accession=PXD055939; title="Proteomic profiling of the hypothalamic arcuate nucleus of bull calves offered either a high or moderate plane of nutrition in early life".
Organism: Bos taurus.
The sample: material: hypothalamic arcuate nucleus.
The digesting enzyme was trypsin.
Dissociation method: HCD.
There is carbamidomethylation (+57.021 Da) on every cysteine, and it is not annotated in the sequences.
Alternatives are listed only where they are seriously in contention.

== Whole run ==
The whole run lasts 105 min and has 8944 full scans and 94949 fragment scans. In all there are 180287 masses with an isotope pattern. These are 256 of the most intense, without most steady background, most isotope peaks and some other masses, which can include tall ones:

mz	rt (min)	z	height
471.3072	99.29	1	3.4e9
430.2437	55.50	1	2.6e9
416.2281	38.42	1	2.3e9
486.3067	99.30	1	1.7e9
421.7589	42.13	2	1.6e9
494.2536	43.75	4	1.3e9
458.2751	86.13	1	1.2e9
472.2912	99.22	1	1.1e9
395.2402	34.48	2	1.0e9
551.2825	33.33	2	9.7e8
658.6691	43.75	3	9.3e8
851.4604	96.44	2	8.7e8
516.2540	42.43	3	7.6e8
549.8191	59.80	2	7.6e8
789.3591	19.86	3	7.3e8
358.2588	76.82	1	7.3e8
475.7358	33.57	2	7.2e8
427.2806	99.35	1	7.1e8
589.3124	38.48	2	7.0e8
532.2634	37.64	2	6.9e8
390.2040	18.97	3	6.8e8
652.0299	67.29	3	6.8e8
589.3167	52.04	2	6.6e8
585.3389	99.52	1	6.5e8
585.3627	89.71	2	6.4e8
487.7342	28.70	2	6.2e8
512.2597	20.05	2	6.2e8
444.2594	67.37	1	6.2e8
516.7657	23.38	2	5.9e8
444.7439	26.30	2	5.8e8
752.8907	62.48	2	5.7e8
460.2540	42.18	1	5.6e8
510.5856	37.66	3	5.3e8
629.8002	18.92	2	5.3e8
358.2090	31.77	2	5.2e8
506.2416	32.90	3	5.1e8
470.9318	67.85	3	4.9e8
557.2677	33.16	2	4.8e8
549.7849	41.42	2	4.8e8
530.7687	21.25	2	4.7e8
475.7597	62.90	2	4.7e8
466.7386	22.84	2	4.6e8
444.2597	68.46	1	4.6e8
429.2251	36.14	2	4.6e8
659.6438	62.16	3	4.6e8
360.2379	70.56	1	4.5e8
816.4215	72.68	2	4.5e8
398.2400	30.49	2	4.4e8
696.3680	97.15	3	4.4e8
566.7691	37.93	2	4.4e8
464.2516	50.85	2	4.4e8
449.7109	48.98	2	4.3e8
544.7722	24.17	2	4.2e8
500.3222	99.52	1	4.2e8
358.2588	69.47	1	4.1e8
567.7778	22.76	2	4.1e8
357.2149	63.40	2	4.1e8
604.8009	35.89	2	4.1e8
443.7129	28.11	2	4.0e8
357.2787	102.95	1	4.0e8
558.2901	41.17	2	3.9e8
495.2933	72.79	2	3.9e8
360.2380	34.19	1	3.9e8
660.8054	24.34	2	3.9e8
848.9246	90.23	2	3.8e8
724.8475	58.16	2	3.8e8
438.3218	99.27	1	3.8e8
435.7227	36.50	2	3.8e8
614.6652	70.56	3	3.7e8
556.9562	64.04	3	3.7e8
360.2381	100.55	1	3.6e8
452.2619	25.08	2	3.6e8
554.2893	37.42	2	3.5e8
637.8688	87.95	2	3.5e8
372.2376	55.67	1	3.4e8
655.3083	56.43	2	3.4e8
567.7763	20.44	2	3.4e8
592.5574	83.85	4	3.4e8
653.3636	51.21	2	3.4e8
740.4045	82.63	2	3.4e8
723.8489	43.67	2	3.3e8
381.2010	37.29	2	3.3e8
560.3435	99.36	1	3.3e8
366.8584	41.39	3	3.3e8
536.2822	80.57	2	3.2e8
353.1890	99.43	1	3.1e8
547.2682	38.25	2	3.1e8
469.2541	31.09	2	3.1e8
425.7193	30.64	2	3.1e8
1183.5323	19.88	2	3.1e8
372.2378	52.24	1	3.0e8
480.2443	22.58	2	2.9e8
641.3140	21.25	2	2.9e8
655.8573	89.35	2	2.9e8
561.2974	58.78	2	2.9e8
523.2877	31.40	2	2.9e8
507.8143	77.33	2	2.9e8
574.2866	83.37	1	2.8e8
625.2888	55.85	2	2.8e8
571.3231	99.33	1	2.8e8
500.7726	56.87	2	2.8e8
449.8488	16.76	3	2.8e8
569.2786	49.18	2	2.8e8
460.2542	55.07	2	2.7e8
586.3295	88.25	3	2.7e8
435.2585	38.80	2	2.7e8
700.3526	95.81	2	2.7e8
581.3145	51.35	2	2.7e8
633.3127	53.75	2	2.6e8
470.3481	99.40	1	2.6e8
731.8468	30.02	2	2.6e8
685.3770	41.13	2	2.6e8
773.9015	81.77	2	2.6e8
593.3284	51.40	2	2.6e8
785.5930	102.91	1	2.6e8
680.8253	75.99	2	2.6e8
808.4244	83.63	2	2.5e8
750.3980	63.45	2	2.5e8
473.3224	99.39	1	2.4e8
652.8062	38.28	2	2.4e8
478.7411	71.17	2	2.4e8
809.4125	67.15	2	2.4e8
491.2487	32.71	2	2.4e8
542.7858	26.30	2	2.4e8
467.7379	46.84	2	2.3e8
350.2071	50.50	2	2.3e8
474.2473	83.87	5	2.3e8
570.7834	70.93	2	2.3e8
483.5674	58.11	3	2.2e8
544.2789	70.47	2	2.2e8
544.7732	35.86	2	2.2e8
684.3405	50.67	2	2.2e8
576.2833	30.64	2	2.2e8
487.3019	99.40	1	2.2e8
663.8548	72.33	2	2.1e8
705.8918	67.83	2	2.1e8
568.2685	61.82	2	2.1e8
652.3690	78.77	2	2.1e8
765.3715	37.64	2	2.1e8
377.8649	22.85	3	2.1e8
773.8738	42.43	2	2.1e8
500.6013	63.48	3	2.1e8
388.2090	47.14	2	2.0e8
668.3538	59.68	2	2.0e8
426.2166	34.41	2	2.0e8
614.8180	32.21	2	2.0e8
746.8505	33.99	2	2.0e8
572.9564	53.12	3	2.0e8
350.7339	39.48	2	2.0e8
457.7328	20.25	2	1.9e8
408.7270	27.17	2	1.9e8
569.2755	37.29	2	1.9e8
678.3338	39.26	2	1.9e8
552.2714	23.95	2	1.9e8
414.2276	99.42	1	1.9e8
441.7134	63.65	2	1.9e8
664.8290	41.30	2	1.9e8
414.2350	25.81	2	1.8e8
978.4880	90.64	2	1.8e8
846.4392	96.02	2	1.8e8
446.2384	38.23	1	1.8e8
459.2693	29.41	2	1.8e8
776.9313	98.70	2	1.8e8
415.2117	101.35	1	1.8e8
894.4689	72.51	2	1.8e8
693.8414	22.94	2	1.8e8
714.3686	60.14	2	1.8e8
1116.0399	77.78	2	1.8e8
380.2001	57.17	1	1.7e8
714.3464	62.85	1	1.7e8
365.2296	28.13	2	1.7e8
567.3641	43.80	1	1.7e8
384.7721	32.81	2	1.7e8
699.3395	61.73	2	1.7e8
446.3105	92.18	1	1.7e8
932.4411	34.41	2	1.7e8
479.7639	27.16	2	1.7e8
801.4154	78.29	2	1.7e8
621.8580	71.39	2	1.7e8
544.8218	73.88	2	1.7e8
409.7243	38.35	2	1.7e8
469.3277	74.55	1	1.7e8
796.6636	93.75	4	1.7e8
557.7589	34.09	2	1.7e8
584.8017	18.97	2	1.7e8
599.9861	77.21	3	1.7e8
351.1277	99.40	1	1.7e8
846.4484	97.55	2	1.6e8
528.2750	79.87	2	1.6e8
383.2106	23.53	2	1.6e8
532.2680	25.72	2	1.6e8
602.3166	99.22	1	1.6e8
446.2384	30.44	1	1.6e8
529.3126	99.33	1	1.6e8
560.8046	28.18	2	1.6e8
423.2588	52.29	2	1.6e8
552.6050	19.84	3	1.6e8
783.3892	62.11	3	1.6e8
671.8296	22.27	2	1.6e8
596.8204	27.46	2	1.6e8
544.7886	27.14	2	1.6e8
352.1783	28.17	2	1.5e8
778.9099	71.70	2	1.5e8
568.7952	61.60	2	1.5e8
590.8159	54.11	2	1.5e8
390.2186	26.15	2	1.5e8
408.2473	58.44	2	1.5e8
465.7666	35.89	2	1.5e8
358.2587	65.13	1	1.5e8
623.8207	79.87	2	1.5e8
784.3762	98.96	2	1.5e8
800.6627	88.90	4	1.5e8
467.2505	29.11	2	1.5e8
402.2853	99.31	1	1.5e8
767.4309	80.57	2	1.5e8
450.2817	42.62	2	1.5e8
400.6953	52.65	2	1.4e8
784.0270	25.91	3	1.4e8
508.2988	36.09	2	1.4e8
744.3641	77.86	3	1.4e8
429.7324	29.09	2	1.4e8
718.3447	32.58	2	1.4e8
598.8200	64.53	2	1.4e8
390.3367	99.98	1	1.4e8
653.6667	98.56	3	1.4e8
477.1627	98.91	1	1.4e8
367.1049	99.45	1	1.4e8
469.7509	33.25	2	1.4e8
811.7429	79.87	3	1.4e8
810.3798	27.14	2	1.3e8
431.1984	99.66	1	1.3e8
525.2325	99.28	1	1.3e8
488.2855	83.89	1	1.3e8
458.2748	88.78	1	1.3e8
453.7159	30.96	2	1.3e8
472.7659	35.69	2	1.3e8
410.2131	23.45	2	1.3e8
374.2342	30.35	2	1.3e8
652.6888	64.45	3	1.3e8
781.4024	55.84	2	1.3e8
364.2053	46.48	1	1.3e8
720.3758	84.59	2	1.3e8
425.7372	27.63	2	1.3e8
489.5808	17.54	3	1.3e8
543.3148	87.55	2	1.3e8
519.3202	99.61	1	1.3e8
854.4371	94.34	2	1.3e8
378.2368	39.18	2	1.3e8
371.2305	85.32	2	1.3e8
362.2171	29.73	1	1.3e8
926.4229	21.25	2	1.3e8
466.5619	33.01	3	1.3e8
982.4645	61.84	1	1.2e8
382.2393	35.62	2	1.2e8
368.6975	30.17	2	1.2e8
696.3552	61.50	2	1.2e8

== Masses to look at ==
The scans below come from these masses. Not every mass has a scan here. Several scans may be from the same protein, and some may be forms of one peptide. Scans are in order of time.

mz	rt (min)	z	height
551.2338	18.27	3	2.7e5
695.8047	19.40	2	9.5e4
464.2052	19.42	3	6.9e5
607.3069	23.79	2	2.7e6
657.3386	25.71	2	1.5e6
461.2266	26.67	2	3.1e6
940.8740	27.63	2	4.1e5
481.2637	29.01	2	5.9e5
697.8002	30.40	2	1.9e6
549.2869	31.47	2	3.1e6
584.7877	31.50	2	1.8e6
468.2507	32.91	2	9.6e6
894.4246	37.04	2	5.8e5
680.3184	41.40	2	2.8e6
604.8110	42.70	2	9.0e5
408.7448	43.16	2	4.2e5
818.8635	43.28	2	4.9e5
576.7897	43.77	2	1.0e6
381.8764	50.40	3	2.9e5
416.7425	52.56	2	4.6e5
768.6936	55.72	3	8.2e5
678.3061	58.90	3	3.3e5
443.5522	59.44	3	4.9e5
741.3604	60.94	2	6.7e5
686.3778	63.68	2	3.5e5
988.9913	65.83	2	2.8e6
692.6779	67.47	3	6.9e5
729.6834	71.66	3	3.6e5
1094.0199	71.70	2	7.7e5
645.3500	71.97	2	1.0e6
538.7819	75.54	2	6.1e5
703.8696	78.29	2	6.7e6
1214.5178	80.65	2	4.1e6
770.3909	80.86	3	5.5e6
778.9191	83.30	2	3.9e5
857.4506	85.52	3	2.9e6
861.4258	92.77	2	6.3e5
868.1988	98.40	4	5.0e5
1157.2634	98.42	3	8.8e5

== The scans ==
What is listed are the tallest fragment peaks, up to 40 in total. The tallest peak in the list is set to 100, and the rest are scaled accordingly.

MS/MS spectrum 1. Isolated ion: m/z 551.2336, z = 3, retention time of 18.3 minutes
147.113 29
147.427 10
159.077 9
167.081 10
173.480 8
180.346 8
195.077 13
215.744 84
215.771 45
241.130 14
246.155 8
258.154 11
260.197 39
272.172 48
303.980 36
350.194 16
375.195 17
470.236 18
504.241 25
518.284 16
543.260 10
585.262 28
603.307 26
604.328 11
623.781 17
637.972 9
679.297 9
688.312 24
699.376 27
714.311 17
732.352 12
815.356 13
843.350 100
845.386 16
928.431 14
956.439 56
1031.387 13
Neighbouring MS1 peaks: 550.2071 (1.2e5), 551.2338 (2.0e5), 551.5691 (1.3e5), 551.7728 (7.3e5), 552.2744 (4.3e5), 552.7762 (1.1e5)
Fragment matches:
246.155,y2 +AR
375.195,y3 +E
504.241,y4 +E
603.307,y5 +V
732.352,y6 +E
623.781,y10(2+)
688.312,y11(2+) +E
679.297,y11-H2O(2+)
1031.387,b8-H2O
Sequences that fit:
1. EM[Oxidation]ENRDEEVEEAR | 0.99

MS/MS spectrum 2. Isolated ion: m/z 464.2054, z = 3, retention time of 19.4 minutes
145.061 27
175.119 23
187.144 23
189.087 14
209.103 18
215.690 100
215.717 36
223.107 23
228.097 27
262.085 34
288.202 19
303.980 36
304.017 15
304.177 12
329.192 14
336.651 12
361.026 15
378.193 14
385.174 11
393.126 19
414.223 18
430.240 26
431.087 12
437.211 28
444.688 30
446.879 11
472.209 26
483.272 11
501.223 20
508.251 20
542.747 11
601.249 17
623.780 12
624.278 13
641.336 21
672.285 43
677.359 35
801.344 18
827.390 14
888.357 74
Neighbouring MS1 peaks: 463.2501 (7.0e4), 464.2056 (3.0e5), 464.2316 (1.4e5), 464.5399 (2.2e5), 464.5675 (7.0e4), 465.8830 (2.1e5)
Fragment matches:
175.119,y1 +R
472.209,y3 +CH
601.249,y4 +E
672.285,y5 +A
336.651,y5(2+)
801.344,y6 +E
888.357,y7 +S
444.688,y7(2+)
501.223,y8(2+) +I
623.780,y11(2+) +GST
145.061,b2 +GS
228.097,y3-NH3(2+)
542.747,y9-H2O(2+)
624.278,y11(2+) M+1
Sequences that fit:
1. GSGSTISEAECHR | 0.99

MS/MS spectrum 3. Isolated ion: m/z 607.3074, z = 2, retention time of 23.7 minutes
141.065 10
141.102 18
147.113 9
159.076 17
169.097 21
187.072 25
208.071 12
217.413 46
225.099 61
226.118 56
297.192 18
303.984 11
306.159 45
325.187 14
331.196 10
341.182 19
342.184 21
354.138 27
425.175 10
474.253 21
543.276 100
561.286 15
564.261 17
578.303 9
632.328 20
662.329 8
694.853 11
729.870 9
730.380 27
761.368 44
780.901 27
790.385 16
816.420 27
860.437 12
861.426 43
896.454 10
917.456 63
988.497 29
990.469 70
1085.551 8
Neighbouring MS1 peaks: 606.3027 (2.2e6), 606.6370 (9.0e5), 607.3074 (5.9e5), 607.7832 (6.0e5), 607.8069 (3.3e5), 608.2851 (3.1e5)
Fragment matches:
147.113,y1 +K
474.253,y4 +PTE
561.286,y5 +S
632.328,y6 +A
761.368,y7 +E
860.437,y8 +V
917.456,y9 +G
988.497,y10 +A
1085.551,y11 +P
543.276,y11(2+)
226.118,b3 +GAP
325.187,PAGV internal
Sequences that fit:
1. GAPAGVEASPTEK | 0.99

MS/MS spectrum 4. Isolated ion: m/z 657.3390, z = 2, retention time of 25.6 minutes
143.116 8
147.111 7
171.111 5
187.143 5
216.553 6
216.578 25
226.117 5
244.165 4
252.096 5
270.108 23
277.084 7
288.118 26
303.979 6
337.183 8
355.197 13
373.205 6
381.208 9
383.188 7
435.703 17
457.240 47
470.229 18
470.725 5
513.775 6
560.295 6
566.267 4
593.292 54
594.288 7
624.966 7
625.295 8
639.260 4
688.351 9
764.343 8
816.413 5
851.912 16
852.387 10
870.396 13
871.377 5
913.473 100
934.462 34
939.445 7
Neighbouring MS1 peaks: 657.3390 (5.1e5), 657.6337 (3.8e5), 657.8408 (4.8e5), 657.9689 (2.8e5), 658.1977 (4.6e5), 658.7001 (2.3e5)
Fragment matches:
147.111,y1 +K
244.165,y2 +P
560.295,y6
688.351,y7 +Q
816.413,y8 +Q
913.473,y9 +P
457.240,y9(2+)
513.775,y10(2+) +L
288.118,b3 +EGT
270.108,b3-H2O
383.188,b4-H2O
226.117,PQ internal
Sequences that fit:
1. EGTLPQQAASSPK | 0.99

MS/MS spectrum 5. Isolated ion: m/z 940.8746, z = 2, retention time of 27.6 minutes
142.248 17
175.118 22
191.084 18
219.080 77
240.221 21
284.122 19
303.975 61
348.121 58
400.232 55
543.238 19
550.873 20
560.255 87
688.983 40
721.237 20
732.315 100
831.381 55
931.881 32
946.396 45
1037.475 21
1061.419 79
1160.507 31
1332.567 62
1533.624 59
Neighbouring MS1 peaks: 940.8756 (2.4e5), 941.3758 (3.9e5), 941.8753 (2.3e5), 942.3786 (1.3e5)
Fragment matches:
175.118,y1 +R
400.232,y4 +PGA
560.255,y5 +C
732.315,y7 +GD
831.381,y8 +V
946.396,y9 +D
1061.419,y10 +D
1160.507,y11 +V
1332.567,y13 +GD
1533.624,y16 +GGS
219.080,b2 +M[Oxidation]A
348.121,b3 +E
721.237,b8
543.238,y5-NH3
284.122,b3-CH4SO
191.084,a2
931.881,precursor-H2O(2+)
Sequences that fit:
1. M[Oxidation]AEGGSGDVDDVGDCPGAR | 0.99

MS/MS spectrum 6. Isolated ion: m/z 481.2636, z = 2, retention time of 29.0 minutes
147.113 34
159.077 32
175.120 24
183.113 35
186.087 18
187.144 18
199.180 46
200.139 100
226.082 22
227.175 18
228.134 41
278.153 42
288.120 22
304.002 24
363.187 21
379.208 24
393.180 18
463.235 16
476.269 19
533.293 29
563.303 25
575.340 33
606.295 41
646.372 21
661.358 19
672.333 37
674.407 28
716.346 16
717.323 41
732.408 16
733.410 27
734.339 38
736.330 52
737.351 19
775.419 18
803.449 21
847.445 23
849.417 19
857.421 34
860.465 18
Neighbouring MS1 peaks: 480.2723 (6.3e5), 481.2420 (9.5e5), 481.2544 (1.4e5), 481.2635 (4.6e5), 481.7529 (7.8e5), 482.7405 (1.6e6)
Fragment matches:
147.113,y1 +K
363.187,y3 +SE
476.269,y4 +I
575.340,y5 +V
674.407,y6 +V
803.449,y7 +E
860.465,y8 +G
159.077,b2 +TG
288.120,b3 +E
Sequences that fit:
1. TGEVVISEK | 0.99

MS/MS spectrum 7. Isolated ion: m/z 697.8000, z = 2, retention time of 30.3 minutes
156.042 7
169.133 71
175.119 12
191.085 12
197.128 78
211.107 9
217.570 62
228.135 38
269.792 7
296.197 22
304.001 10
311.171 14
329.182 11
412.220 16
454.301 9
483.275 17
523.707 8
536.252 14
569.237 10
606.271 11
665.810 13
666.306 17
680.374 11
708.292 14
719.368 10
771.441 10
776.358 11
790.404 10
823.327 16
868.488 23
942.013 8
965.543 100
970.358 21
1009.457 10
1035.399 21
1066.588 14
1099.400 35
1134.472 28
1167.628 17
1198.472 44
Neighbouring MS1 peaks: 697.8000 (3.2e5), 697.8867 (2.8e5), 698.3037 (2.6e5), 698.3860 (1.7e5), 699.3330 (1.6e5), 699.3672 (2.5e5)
Fragment matches:
175.119,y1 +R
536.252,y4 +EMT
708.292,y6 +GD
823.327,y7 +D
970.358,y8 +M[Oxidation]
1099.400,y9 +E
1198.472,y10 +V
197.128,b2 +PV
296.197,b3 +V
1035.399,y9-CH4SO
1134.472,y10-CH4SO
169.133,a2
Sequences that fit:
1. PVVEM[Oxidation]DGDEMTR | 0.99

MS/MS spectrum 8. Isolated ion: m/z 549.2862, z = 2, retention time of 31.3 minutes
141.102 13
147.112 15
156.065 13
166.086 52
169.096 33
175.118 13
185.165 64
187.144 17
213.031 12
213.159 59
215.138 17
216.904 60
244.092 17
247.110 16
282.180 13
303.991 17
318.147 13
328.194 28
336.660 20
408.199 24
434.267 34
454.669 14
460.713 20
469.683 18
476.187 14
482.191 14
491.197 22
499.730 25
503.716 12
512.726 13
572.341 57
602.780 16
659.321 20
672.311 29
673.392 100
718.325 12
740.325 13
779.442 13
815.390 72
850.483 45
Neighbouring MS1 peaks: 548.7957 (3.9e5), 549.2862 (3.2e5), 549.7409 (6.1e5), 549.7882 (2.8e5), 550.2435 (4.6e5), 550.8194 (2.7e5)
Fragment matches:
175.118,y1 +R
718.325,y6
815.390,y7 +P
408.199,y7(2+)
169.096,b2 +AP
282.180,b3 +L
141.102,a2
Sequences that fit:
1. APLPTEPESR isolated at M+1 | 0.55
2. none of these | 0.45

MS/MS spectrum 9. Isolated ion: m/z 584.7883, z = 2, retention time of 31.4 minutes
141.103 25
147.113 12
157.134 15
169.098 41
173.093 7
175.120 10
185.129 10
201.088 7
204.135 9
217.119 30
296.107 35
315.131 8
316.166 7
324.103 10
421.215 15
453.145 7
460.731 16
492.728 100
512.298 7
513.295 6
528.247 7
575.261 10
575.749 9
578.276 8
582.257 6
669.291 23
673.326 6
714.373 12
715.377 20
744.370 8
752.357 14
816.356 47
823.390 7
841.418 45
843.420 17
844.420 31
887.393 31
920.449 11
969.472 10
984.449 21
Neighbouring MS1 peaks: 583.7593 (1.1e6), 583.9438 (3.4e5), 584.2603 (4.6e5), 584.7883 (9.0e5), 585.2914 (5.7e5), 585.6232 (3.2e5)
Fragment matches:
147.113,y1 +K
582.257,y5
669.291,y6 +S
816.356,y7 +F
887.393,y8 +A
984.449,y9 +P
492.728,y9(2+)
528.247,y10(2+) +A
185.129,b2 +IA
752.357,y7-CH4SO
920.449,y9-CH4SO
460.731,y9-CH4SO(2+)
844.420,b9-CH4SO
157.134,a2
316.166,PAF internal
Sequences that fit:
1. IAPAFSSM[Oxidation]SNK | 0.99

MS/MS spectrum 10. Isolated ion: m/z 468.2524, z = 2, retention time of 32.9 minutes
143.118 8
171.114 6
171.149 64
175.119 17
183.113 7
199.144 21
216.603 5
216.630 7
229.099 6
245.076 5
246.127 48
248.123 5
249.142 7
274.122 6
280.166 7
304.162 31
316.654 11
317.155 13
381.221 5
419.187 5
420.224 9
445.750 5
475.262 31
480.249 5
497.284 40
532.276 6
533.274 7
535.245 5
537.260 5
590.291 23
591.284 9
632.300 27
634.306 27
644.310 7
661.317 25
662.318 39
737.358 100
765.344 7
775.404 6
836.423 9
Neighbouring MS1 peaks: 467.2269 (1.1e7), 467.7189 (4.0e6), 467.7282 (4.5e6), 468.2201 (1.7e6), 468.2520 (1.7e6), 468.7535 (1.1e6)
Fragment matches:
175.119,y1 +R
475.262,y4 +TAQ
590.291,y5 +D
737.358,y6 +F
836.423,y7 +V
199.144,b2 +VV
171.149,a2
Sequences that fit:
1. VVFDTAQR | 0.99

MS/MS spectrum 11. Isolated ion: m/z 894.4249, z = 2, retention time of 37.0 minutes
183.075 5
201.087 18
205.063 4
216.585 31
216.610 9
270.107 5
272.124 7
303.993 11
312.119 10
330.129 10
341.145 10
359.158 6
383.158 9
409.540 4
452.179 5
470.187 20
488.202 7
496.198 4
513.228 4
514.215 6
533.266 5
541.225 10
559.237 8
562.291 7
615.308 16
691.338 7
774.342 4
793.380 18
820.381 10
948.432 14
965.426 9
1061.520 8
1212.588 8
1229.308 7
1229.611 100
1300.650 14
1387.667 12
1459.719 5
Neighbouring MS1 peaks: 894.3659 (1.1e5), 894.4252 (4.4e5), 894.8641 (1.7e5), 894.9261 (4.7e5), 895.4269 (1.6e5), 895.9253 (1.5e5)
Fragment matches:
562.291,y5
691.338,y6 +E
820.381,y7 +E
948.432,y8 +Q
1061.520,y9 +L
1229.611,y11 +PA
615.308,y11(2+)
1300.650,y12 +A
1387.667,y13 +S
201.087,b2 +EA
330.129,b3 +E
488.202,b5 +AS
559.237,b6 +A
1212.588,y11-NH3
183.075,b2-H2O
312.119,b3-H2O
383.158,b4-H2O
470.187,b5-H2O
541.225,b6-H2O
272.124,AEA internal
359.158,AEAS internal
Sequences that fit:
1. EAEASAPALQEESSVNR | 0.99

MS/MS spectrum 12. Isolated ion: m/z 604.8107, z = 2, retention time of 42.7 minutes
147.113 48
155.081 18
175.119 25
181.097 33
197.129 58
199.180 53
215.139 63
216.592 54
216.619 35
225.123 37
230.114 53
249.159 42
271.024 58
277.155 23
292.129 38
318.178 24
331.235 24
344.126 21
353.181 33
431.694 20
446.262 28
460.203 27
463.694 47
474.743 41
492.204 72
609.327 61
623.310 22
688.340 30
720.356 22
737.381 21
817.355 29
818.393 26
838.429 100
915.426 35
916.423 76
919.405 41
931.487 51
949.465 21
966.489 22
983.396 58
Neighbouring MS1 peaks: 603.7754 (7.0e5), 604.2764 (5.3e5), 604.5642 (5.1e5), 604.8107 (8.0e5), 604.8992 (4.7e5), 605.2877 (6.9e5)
Fragment matches:
147.113,y1 +K
331.235,y3 +AL
446.262,y4 +D
609.327,y5 +Y
737.381,y6 +Q
838.429,y7 +T
966.489,y8 +Q
720.356,y6-NH3
949.465,y8-NH3
474.743,y8-H2O(2+)
225.123,b2-H2O
353.181,b3-H2O
215.139,a2
Sequences that fit:
1. ELQTQYDALK | 0.99

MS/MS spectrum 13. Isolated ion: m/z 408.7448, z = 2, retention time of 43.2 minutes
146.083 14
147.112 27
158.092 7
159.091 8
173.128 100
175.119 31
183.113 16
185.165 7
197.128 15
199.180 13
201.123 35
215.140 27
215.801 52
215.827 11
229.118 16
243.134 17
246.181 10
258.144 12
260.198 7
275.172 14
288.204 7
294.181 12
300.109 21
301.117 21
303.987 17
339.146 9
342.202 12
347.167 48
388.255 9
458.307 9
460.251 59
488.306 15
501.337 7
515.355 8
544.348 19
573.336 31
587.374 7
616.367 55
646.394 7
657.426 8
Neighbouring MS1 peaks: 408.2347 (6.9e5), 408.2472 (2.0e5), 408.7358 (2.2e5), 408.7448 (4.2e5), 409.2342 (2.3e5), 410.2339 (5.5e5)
Fragment matches:
147.112,y1 +K
275.172,y2 +Q
388.255,y3 +I
501.337,y4 +L
616.367,y5 +D
201.123,b2 +SI
258.144,y2-NH3
183.113,b2-H2O
173.128,a2
342.202,IDL internal
Sequences that fit:
1. SIDLIQK | 0.85
2. none of these | 0.15

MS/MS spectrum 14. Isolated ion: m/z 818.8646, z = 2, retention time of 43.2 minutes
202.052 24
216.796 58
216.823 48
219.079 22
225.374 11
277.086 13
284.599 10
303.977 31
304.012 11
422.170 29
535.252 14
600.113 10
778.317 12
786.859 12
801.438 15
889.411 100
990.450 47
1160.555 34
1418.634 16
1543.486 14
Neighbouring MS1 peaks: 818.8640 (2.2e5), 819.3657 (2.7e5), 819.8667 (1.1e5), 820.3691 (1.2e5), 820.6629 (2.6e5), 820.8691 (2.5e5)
Fragment matches:
422.170,y3 +CDK
535.252,y4 +I
889.411,y7 +PQE
990.450,y8 +T
1160.555,y10 +GL
1418.634,y12 +EE
219.079,b2 +AM[Oxidation]
786.859,precursor-CH4SO(2+)
277.086,M[Oxidation]E internal
Sequences that fit:
1. AM[Oxidation]EEGLTPQEICDK | 0.90

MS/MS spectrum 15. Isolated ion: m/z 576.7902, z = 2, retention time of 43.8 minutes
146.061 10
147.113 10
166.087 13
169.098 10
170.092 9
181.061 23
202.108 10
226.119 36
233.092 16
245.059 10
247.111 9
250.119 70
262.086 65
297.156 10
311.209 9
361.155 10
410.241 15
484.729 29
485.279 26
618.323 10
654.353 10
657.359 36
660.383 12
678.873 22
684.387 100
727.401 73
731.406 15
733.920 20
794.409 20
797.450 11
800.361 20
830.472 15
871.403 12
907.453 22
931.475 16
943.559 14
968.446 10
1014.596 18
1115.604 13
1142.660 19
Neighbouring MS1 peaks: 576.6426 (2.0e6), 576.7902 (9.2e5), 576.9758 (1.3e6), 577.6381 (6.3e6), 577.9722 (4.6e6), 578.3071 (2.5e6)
Against scan 9, this peptide measures about 16.00 Da lighter. Recurring here: that scan's y1. Shifted by that mass, divided by the ion's charge: scan 9's y7 to 800.361, y8 to 871.403, y9 to 968.446, y9(2+) to 484.729.
Fragment matches:
147.113,y1 +K
800.361,y7
871.403,y8 +A
968.446,y9 +P
484.729,y9(2+)
Sequences that fit:
1. IAPAFSSMSNK | 0.90
Another precursor seems to contribute: NM[Oxidation]VPQQALVIREGEK (3+), giving b2 262.086, b3 361.155, y5 618.323, y6 731.406, y7 830.472, y8 943.559, y9 1014.596, y10 1142.660

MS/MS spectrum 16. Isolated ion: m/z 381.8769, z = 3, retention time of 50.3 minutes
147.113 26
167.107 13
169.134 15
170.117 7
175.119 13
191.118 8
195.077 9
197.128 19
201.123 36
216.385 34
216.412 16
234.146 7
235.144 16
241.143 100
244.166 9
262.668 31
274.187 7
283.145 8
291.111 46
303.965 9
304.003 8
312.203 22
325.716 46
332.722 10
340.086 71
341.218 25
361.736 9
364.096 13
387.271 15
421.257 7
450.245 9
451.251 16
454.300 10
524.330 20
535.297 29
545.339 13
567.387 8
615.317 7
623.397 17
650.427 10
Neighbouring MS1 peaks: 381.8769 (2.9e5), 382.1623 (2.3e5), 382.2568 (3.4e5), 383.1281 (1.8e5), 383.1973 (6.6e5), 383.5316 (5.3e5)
Fragment matches:
175.119,y1 +R
274.187,y2 +V
387.271,y3 +L
524.330,y4 +H
262.668,y4(2+)
623.397,y5 +V
312.203,y5(2+)
361.736,y6(2+) +V
Sequences that fit:
1. EEYVVHLVR | 0.99

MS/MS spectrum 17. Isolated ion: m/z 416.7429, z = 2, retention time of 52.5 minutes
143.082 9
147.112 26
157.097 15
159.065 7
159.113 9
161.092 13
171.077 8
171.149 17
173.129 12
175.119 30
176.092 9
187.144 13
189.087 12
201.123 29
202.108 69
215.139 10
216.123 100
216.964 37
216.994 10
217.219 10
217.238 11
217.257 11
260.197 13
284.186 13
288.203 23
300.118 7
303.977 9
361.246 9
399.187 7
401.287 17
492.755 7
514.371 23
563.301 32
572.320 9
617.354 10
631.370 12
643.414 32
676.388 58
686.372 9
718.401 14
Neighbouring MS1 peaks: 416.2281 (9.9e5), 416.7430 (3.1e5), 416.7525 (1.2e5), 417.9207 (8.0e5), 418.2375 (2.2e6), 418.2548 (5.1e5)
Fragment matches:
147.112,y1 +K
361.246,y3 +LT
563.301,y5 +SD
676.388,y6 +L
157.097,b2 +GV
686.372,b7
Sequences that fit:
1. GVLSDLTK | 0.95

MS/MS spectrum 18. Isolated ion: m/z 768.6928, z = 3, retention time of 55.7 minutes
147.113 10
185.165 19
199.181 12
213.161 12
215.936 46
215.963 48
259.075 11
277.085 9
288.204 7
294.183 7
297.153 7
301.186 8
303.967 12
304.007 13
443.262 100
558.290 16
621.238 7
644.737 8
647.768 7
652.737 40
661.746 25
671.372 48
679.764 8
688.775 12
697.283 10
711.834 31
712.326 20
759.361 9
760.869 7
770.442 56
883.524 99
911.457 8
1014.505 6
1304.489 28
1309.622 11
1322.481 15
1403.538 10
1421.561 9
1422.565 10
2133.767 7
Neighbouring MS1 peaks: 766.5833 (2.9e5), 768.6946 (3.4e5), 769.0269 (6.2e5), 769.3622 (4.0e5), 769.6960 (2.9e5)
Fragment matches:
147.113,y1 +K
443.262,y4 +PAQ
558.290,y5 +D
671.372,y6 +L
770.442,y7 +V
883.524,y8 +L
1014.505,y18(2+)
277.085,b2 +EM[Oxidation]
1322.481,b11
661.746,b11(2+)
1421.561,b12 +V
259.075,b2-H2O
652.737,b11-H2O(2+)
1403.538,b12-H2O
185.165,VL-CO internal
213.161,VL internal
297.153,PAQ internal
1422.565,b12 M+1
Sequences that fit:
1. EM[Oxidation]EEERTDDNGVLVLDPAQK | 0.90

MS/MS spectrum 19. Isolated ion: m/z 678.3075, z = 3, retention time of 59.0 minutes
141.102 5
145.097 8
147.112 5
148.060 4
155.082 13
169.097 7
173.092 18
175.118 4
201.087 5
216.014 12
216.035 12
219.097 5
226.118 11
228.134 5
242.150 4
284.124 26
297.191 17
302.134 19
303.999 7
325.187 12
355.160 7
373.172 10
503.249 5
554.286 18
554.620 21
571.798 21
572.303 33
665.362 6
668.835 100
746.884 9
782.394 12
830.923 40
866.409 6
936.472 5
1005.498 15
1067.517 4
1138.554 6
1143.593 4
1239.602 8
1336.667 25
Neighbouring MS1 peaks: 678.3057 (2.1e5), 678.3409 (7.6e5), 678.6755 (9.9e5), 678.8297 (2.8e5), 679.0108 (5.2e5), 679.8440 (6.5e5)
Fragment matches:
147.112,y1 +K
373.172,y3-NH3
Sequences that fit:
1. FHEFHSPALEDADFENK | 0.40
2. none of these | 0.60

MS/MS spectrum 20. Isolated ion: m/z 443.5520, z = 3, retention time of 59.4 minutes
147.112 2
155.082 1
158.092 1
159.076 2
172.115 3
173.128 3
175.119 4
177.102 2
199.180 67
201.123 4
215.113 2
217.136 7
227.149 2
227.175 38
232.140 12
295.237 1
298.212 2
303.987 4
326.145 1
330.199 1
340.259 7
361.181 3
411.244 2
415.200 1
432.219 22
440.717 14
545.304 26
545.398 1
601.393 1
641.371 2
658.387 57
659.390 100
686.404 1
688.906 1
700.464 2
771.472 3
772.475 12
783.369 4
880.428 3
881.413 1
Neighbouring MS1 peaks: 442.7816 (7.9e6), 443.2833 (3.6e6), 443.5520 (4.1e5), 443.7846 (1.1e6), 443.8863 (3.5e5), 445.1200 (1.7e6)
Fragment matches:
175.119,y1 +R
411.244,y3 +VH
783.369,y7
880.428,y8 +P
440.717,y8(2+)
158.092,y1-NH3
217.136,a2
Sequences that fit:
1. MLGFPGAEDVHR | 0.90
Another precursor seems to contribute: IILLAEGR (2+), giving b2 227.175, y2 232.140, b3 340.259, y3 361.181, y4 432.219, y5 545.304, y6 658.387, y7 771.472

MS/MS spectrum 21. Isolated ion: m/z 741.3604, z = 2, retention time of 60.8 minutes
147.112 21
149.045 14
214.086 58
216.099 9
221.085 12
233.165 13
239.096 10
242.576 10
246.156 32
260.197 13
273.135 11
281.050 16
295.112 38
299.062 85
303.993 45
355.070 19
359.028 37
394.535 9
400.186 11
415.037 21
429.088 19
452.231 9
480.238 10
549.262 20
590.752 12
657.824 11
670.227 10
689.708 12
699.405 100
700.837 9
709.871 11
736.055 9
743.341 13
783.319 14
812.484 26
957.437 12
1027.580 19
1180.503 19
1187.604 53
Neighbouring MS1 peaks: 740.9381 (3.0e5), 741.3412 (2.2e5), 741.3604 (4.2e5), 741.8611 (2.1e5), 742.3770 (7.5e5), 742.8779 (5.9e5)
Fragment matches:
147.112,y1 +K
260.197,y2 +L
699.405,y6
812.484,y7 +L
1027.580,y9 +SQ
1187.604,y10 +C
295.112,b2 +FM[Oxidation]
670.227,b5 +CSQ
783.319,b6 +L
Sequences that fit:
1. FM[Oxidation]CSQLPNEVLK | 0.99

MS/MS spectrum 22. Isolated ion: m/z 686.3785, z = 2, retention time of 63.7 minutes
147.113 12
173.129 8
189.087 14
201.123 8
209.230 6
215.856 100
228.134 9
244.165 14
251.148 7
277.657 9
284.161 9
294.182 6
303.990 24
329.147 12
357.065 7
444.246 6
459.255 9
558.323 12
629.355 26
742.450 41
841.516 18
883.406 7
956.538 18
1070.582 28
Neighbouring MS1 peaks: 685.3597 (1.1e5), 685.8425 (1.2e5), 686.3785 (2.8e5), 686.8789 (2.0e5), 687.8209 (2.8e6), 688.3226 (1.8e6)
Fragment matches:
147.113,y1 +K
244.165,y2 +P
459.255,y4 +NT
558.323,y5 +V
629.355,y6 +A
742.450,y7 +L
841.516,y8 +V
956.538,y9 +D
1070.582,y10 +N
189.087,b2 +ST
284.161,b3-H2O
228.134,IN internal
329.147,NDV internal
Sequences that fit:
1. STINDVLAVNTPK | 0.99

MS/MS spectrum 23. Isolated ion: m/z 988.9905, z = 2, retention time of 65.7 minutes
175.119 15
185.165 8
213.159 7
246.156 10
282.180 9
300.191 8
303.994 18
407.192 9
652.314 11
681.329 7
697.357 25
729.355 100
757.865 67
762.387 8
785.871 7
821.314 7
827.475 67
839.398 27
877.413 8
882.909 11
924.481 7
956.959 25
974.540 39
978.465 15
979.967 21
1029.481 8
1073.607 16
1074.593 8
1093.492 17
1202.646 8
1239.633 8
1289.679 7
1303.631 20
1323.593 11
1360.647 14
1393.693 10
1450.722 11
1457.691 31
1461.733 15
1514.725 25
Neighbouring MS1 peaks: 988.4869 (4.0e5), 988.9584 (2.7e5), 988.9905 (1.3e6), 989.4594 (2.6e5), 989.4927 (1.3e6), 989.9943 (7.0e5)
Fragment matches:
175.119,y1 +R
246.156,y2 +A
762.387,y6
877.413,y7 +D
978.465,y8 +T
1093.492,y9 +D
1303.631,y11 +PL
652.314,y11(2+)
1360.647,y12 +G
1457.691,y13 +P
729.355,y13(2+)
1514.725,y14 +G
757.865,y14(2+)
839.398,y15(2+) +Y
882.909,y16(2+) +S
213.159,b2 +VL
300.191,b3 +S
1239.633,y11-CH4SO
697.357,y13-CH4SO(2+)
1450.722,y14-CH4SO
282.180,b3-H2O
185.165,a2
Sequences that fit:
1. VLSYGPGPLDTDM[Oxidation]QQLAR | 0.99

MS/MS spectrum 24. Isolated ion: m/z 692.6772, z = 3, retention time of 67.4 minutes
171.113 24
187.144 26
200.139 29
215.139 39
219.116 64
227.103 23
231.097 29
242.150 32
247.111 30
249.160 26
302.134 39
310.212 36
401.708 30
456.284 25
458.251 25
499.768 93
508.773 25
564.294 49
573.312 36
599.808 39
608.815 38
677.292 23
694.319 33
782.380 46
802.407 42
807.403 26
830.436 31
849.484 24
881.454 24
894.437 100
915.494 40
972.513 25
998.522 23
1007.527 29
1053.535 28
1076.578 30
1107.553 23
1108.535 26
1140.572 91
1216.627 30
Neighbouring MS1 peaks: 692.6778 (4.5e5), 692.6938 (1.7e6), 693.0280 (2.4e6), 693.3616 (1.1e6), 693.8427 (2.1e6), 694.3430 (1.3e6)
Fragment matches:
782.380,y7
881.454,y8 +V
1107.553,y10 +PE
894.437,b9-H2O
Sequences that fit:
1. QPALSAACLGPEVTTQYGGR | 0.60
2. none of these | 0.40

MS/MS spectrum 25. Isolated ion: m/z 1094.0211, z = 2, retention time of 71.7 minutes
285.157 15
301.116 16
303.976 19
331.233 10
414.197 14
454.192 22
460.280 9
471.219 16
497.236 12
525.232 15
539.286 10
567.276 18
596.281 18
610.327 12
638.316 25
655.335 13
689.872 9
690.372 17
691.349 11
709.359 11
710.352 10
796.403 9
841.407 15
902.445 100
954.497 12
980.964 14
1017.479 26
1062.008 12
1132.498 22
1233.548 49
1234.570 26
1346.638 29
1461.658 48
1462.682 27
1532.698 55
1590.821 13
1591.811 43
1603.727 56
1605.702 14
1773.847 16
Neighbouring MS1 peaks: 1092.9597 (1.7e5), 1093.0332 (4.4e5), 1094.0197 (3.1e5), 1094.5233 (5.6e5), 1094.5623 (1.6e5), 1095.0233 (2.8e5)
Fragment matches:
331.233,y3 +ALK
460.280,y4 +E
690.372,y6 +TE
902.445,y8 +PD
1017.479,y9 +D
1132.498,y10 +D
1233.548,y11 +T
1346.638,y12 +L
1461.658,y13 +D
1532.698,y14 +A
1603.727,y15 +A
1773.847,y17 +GL
285.157,b3 +IGN
414.197,b4 +E
471.219,b5 +G
655.335,b7 +LA
841.407,b9 +AD
954.497,b10 +L
454.192,b5-NH3
567.276,b6-NH3
638.316,b7-NH3
709.359,b8-NH3
301.116,GNE internal
Sequences that fit:
1. IGNEGLAADLTDDPDTEEALK | 0.99

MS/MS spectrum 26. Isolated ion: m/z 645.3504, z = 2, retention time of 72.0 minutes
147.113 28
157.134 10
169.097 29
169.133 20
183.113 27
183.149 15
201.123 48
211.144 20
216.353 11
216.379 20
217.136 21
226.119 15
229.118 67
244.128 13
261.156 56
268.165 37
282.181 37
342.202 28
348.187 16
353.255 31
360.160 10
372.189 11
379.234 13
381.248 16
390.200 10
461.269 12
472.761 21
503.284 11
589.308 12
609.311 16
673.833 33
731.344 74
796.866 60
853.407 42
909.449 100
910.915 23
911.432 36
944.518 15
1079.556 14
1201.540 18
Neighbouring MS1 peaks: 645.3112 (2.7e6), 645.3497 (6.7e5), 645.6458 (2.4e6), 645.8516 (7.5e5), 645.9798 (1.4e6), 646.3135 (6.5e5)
Fragment matches:
147.113,y1 +K
261.156,y2 +N
909.449,y8
1079.556,y10 +AV
211.144,b2 +LP
282.181,b3 +A
381.248,b4 +V
244.128,y2-NH3
183.149,a2
353.255,a4
268.165,PAV internal
Sequences that fit:
1. LPAVPLSGMYNK | 0.90
Another precursor seems to contribute: LDLMDEGTDARDVLENK (3+), giving b2 229.118, b3 342.202, y3 390.200, y4 503.284, y8 944.518

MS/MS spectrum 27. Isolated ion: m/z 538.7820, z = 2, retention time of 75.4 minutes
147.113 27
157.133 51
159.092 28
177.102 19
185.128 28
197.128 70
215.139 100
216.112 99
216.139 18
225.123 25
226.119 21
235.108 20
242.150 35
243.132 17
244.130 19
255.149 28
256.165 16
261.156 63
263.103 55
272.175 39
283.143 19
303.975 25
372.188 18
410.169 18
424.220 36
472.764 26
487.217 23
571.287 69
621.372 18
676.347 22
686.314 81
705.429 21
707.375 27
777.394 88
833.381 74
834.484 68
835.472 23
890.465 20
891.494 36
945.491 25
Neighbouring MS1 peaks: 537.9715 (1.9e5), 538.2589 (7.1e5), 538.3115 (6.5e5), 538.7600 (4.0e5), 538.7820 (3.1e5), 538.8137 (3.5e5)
Fragment matches:
676.347,y5
777.394,y6 +T
890.465,y7 +L
272.175,a2
159.092,imm(W)
Sequences that fit:
1. WLTLEVCR | 0.90

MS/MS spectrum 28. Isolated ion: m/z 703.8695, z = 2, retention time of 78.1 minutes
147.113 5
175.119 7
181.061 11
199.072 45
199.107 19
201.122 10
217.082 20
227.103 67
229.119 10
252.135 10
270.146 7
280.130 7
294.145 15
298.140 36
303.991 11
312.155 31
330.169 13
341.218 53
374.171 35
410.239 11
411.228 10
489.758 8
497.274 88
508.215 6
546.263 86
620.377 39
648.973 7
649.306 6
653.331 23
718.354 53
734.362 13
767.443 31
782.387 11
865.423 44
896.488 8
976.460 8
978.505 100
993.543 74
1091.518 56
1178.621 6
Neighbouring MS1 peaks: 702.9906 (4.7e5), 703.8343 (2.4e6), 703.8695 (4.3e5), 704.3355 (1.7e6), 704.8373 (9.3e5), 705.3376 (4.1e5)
Fragment matches:
175.119,y1 +R
782.387,y6
978.505,y8 +PV
489.758,y8(2+)
1178.621,y10 +TV
229.119,b2 +EV
330.169,b3 +T
312.155,b3-H2O
411.228,b4-H2O
201.122,a2
Sequences that fit:
1. EVTVPVFYPAER | 0.90

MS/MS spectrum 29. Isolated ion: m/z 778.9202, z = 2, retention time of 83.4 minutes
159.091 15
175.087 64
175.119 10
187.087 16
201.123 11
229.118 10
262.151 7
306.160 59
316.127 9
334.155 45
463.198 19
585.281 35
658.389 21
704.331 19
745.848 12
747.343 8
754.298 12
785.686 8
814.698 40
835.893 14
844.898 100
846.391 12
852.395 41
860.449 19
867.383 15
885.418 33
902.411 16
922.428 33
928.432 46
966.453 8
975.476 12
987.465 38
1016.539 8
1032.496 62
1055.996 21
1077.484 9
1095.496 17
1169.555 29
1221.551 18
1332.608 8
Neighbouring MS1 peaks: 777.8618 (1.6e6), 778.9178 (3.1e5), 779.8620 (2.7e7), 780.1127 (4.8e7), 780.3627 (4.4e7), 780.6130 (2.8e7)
Fragment matches:
175.119,y1 +R
1016.539,y9
Sequences that fit:
1. QELAVLNGVTEDLR | 0.60
2. RHETHRRPSPQR | 0.15
3. none of these | 0.25
Different peptides fit this precursor.
Another precursor seems to contribute: FWEVISDEHGIDPTGTYHGDSDLQLER (4+), giving b2 334.155, b3 463.198, y5 658.389, y7 860.449, y8 975.476, y9 1032.496, y10 1169.555

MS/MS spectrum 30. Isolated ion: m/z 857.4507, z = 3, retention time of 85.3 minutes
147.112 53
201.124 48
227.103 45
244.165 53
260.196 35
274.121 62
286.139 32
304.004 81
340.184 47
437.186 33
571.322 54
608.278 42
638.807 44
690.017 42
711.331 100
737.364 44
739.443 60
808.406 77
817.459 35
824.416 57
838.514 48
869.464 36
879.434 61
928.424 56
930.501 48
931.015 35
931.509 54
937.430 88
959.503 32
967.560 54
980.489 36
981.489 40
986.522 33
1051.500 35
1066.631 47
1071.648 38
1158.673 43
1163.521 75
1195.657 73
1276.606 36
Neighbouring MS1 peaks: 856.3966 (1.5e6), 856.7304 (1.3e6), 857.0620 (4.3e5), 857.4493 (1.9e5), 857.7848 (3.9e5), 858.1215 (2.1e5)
Fragment matches:
147.112,y1 +K
260.196,y2 +L
739.443,y7
838.514,y8 +V
967.560,y9 +E
1066.631,y10 +V
1195.657,y11 +E
817.459,y15(2+)
930.501,y17(2+) +PE
711.331,b7
937.430,b9 +PE
1163.521,b11 +PE
1276.606,b12 +L
286.139,EVG internal
340.184,PEL internal
Sequences that fit:
1. VPGEAEQPEPELVEVEVGHTALLK | 0.90

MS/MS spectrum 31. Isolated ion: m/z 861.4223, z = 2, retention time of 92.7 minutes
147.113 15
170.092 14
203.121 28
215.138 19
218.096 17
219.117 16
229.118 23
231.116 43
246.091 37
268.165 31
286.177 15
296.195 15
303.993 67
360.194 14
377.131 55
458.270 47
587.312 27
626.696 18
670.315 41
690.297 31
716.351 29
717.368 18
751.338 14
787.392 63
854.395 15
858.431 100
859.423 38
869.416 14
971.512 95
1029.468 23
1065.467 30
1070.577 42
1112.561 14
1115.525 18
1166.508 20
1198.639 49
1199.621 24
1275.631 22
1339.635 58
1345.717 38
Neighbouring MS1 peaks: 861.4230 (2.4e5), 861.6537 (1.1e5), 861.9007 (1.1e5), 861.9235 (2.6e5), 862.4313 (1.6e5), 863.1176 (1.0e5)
Fragment matches:
458.270,y4
587.312,y5 +E
716.351,y6 +E
787.392,y7 +A
858.431,y8 +A
971.512,y9 +L
1070.577,y10 +V
1198.639,y11 +Q
1345.717,y12 +F
246.091,b2 +NM
377.131,b3 +M
218.096,a2
Sequences that fit:
1. NMMFQVLAAEEPSVR | 0.99

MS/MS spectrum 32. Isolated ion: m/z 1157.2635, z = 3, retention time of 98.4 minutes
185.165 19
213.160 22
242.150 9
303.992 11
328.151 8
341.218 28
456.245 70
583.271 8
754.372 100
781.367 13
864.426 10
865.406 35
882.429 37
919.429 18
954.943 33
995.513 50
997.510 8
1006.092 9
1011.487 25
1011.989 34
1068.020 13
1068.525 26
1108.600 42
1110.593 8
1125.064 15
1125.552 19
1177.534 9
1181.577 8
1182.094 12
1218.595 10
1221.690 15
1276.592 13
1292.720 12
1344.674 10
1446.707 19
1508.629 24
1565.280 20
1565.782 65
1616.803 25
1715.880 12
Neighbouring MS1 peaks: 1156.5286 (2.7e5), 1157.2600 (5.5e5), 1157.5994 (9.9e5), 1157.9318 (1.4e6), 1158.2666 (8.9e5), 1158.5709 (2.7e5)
Fragment matches:
456.245,y4
754.372,y7 +PSN
882.429,y8 +Q
995.513,y9 +I
1108.600,y10 +L
1221.690,y11 +I
1292.720,y12 +A
1565.280,y28(2+)
213.160,b2 +VL
341.218,b3 +Q
1616.803,b14
864.426,y8-H2O
865.406,y8-NH3
185.165,a2
242.150,LQ internal
1565.782,y28(2+) M+1
Sequences that fit:
1. VLQPPPEQEHAQYVGLDFEAILIQPSNPPDK | 0.90

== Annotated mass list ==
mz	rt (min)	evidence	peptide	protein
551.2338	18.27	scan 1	EM[Oxidation]ENRDEEVEEAR	MYO18A
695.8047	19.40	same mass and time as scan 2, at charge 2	GSGSTISEAECHR	PHF24
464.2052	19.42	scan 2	GSGSTISEAECHR	PHF24
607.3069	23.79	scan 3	GAPAGVEASPTEK	MAP7D2
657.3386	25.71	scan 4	EGTLPQQAASSPK	MAP7D2
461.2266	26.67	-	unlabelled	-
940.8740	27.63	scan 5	M[Oxidation]AEGGSGDVDDVGDCPGAR	ARMCX3
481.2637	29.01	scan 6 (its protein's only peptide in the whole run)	TGEVVISEK	DKKL1 (rests on one peptide)
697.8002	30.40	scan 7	PVVEM[Oxidation]DGDEMTR	IDH2
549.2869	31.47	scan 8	APLPTEPESR isolated at M+1 (uncertain)	PHF24, if the peptide is right
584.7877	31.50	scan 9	IAPAFSSM[Oxidation]SNK	TXNL1
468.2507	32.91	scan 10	VVFDTAQR	APEH
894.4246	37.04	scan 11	EAEASAPALQEESSVNR	PHF24
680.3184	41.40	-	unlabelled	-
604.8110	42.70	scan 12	ELQTQYDALK	MYO18A
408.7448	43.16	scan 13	SIDLIQK	PCYT1A
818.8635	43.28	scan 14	AM[Oxidation]EEGLTPQEICDK	MARS1
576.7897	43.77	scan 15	IAPAFSSMSNK	TXNL1
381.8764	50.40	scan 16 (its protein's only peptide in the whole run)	EEYVVHLVR	MRPL39 (rests on one peptide)
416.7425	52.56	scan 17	GVLSDLTK	TSPAN14
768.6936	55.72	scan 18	EM[Oxidation]EEERTDDNGVLVLDPAQK	MCAM
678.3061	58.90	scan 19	FHEFHSPALEDADFENK (only a guess)	EHD4, if the peptide is right
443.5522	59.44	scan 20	MLGFPGAEDVHR	SCARA5
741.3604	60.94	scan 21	FM[Oxidation]CSQLPNEVLK	EHD4
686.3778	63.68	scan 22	STINDVLAVNTPK	UBFD1
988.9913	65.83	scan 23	VLSYGPGPLDTDM[Oxidation]QQLAR	SPR
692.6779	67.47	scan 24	QPALSAACLGPEVTTQYGGR (uncertain)	APEH, if the peptide is right
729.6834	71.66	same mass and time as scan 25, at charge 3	IGNEGLAADLTDDPDTEEALK	STRN3
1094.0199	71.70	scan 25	IGNEGLAADLTDDPDTEEALK	STRN3
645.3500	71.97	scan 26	LPAVPLSGMYNK	UBFD1
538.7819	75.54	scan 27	WLTLEVCR	MBNL1
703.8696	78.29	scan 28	EVTVPVFYPAER	MCAM
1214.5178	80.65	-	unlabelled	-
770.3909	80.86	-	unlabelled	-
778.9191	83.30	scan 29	QELAVLNGVTEDLR (uncertain)	SCARA5, if the peptide is right
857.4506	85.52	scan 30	VPGEAEQPEPELVEVEVGHTALLK	MCAM
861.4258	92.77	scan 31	NMMFQVLAAEEPSVR	SPR
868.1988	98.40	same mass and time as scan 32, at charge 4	VLQPPPEQEHAQYVGLDFEAILIQPSNPPDK	APEH
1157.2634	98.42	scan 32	VLQPPPEQEHAQYVGLDFEAILIQPSNPPDK	APEH

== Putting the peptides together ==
- Scans 1 and 12: 2 peptides of Unconventional myosin-XVIIIa (MYO18A, A0AAA9S813). These scans cover residues 1336-1345 and 1597-1609 of its 2445 residues.
- Scans 2 and 11: 2 peptides of PHD finger protein 24 (PHF24, E1BJ48). These scans cover residues 90-106 and 336-348 of its 430 residues. Scan 8 may belong here too.
- Scans 3 and 4: 2 peptides of MAP7 domain containing 2 (MAP7D2, A0AAA9SFZ5). These scans cover residues 283-295 and 378-390 of its 765 residues.
- Scans 10 and 32: 2 peptides of Acylamino-acid-releasing enzyme (APEH, P80227). These scans cover residues 374-381 and 465-495 of its 730 residues. Scan 24 may belong here too.
- Scans 18, 28 and 30: 3 peptides of Cell surface glycoprotein MUC18 (MCAM, E1BHQ9). These scans cover residues 24-47, 239-250 and 292-311 of its 595 residues.
- Scans 22 and 26: 2 peptides of Ubiquitin domain-containing protein UBFD1 (UBFD1, A0AAA9TAT3). These scans cover residues 202-214 and 260-271 of its 356 residues.
- Scans 23 and 31: 2 peptides of Sepiapterin reductase (SPR, Q17QK8). These scans cover residues 184-216 of its 267 residues.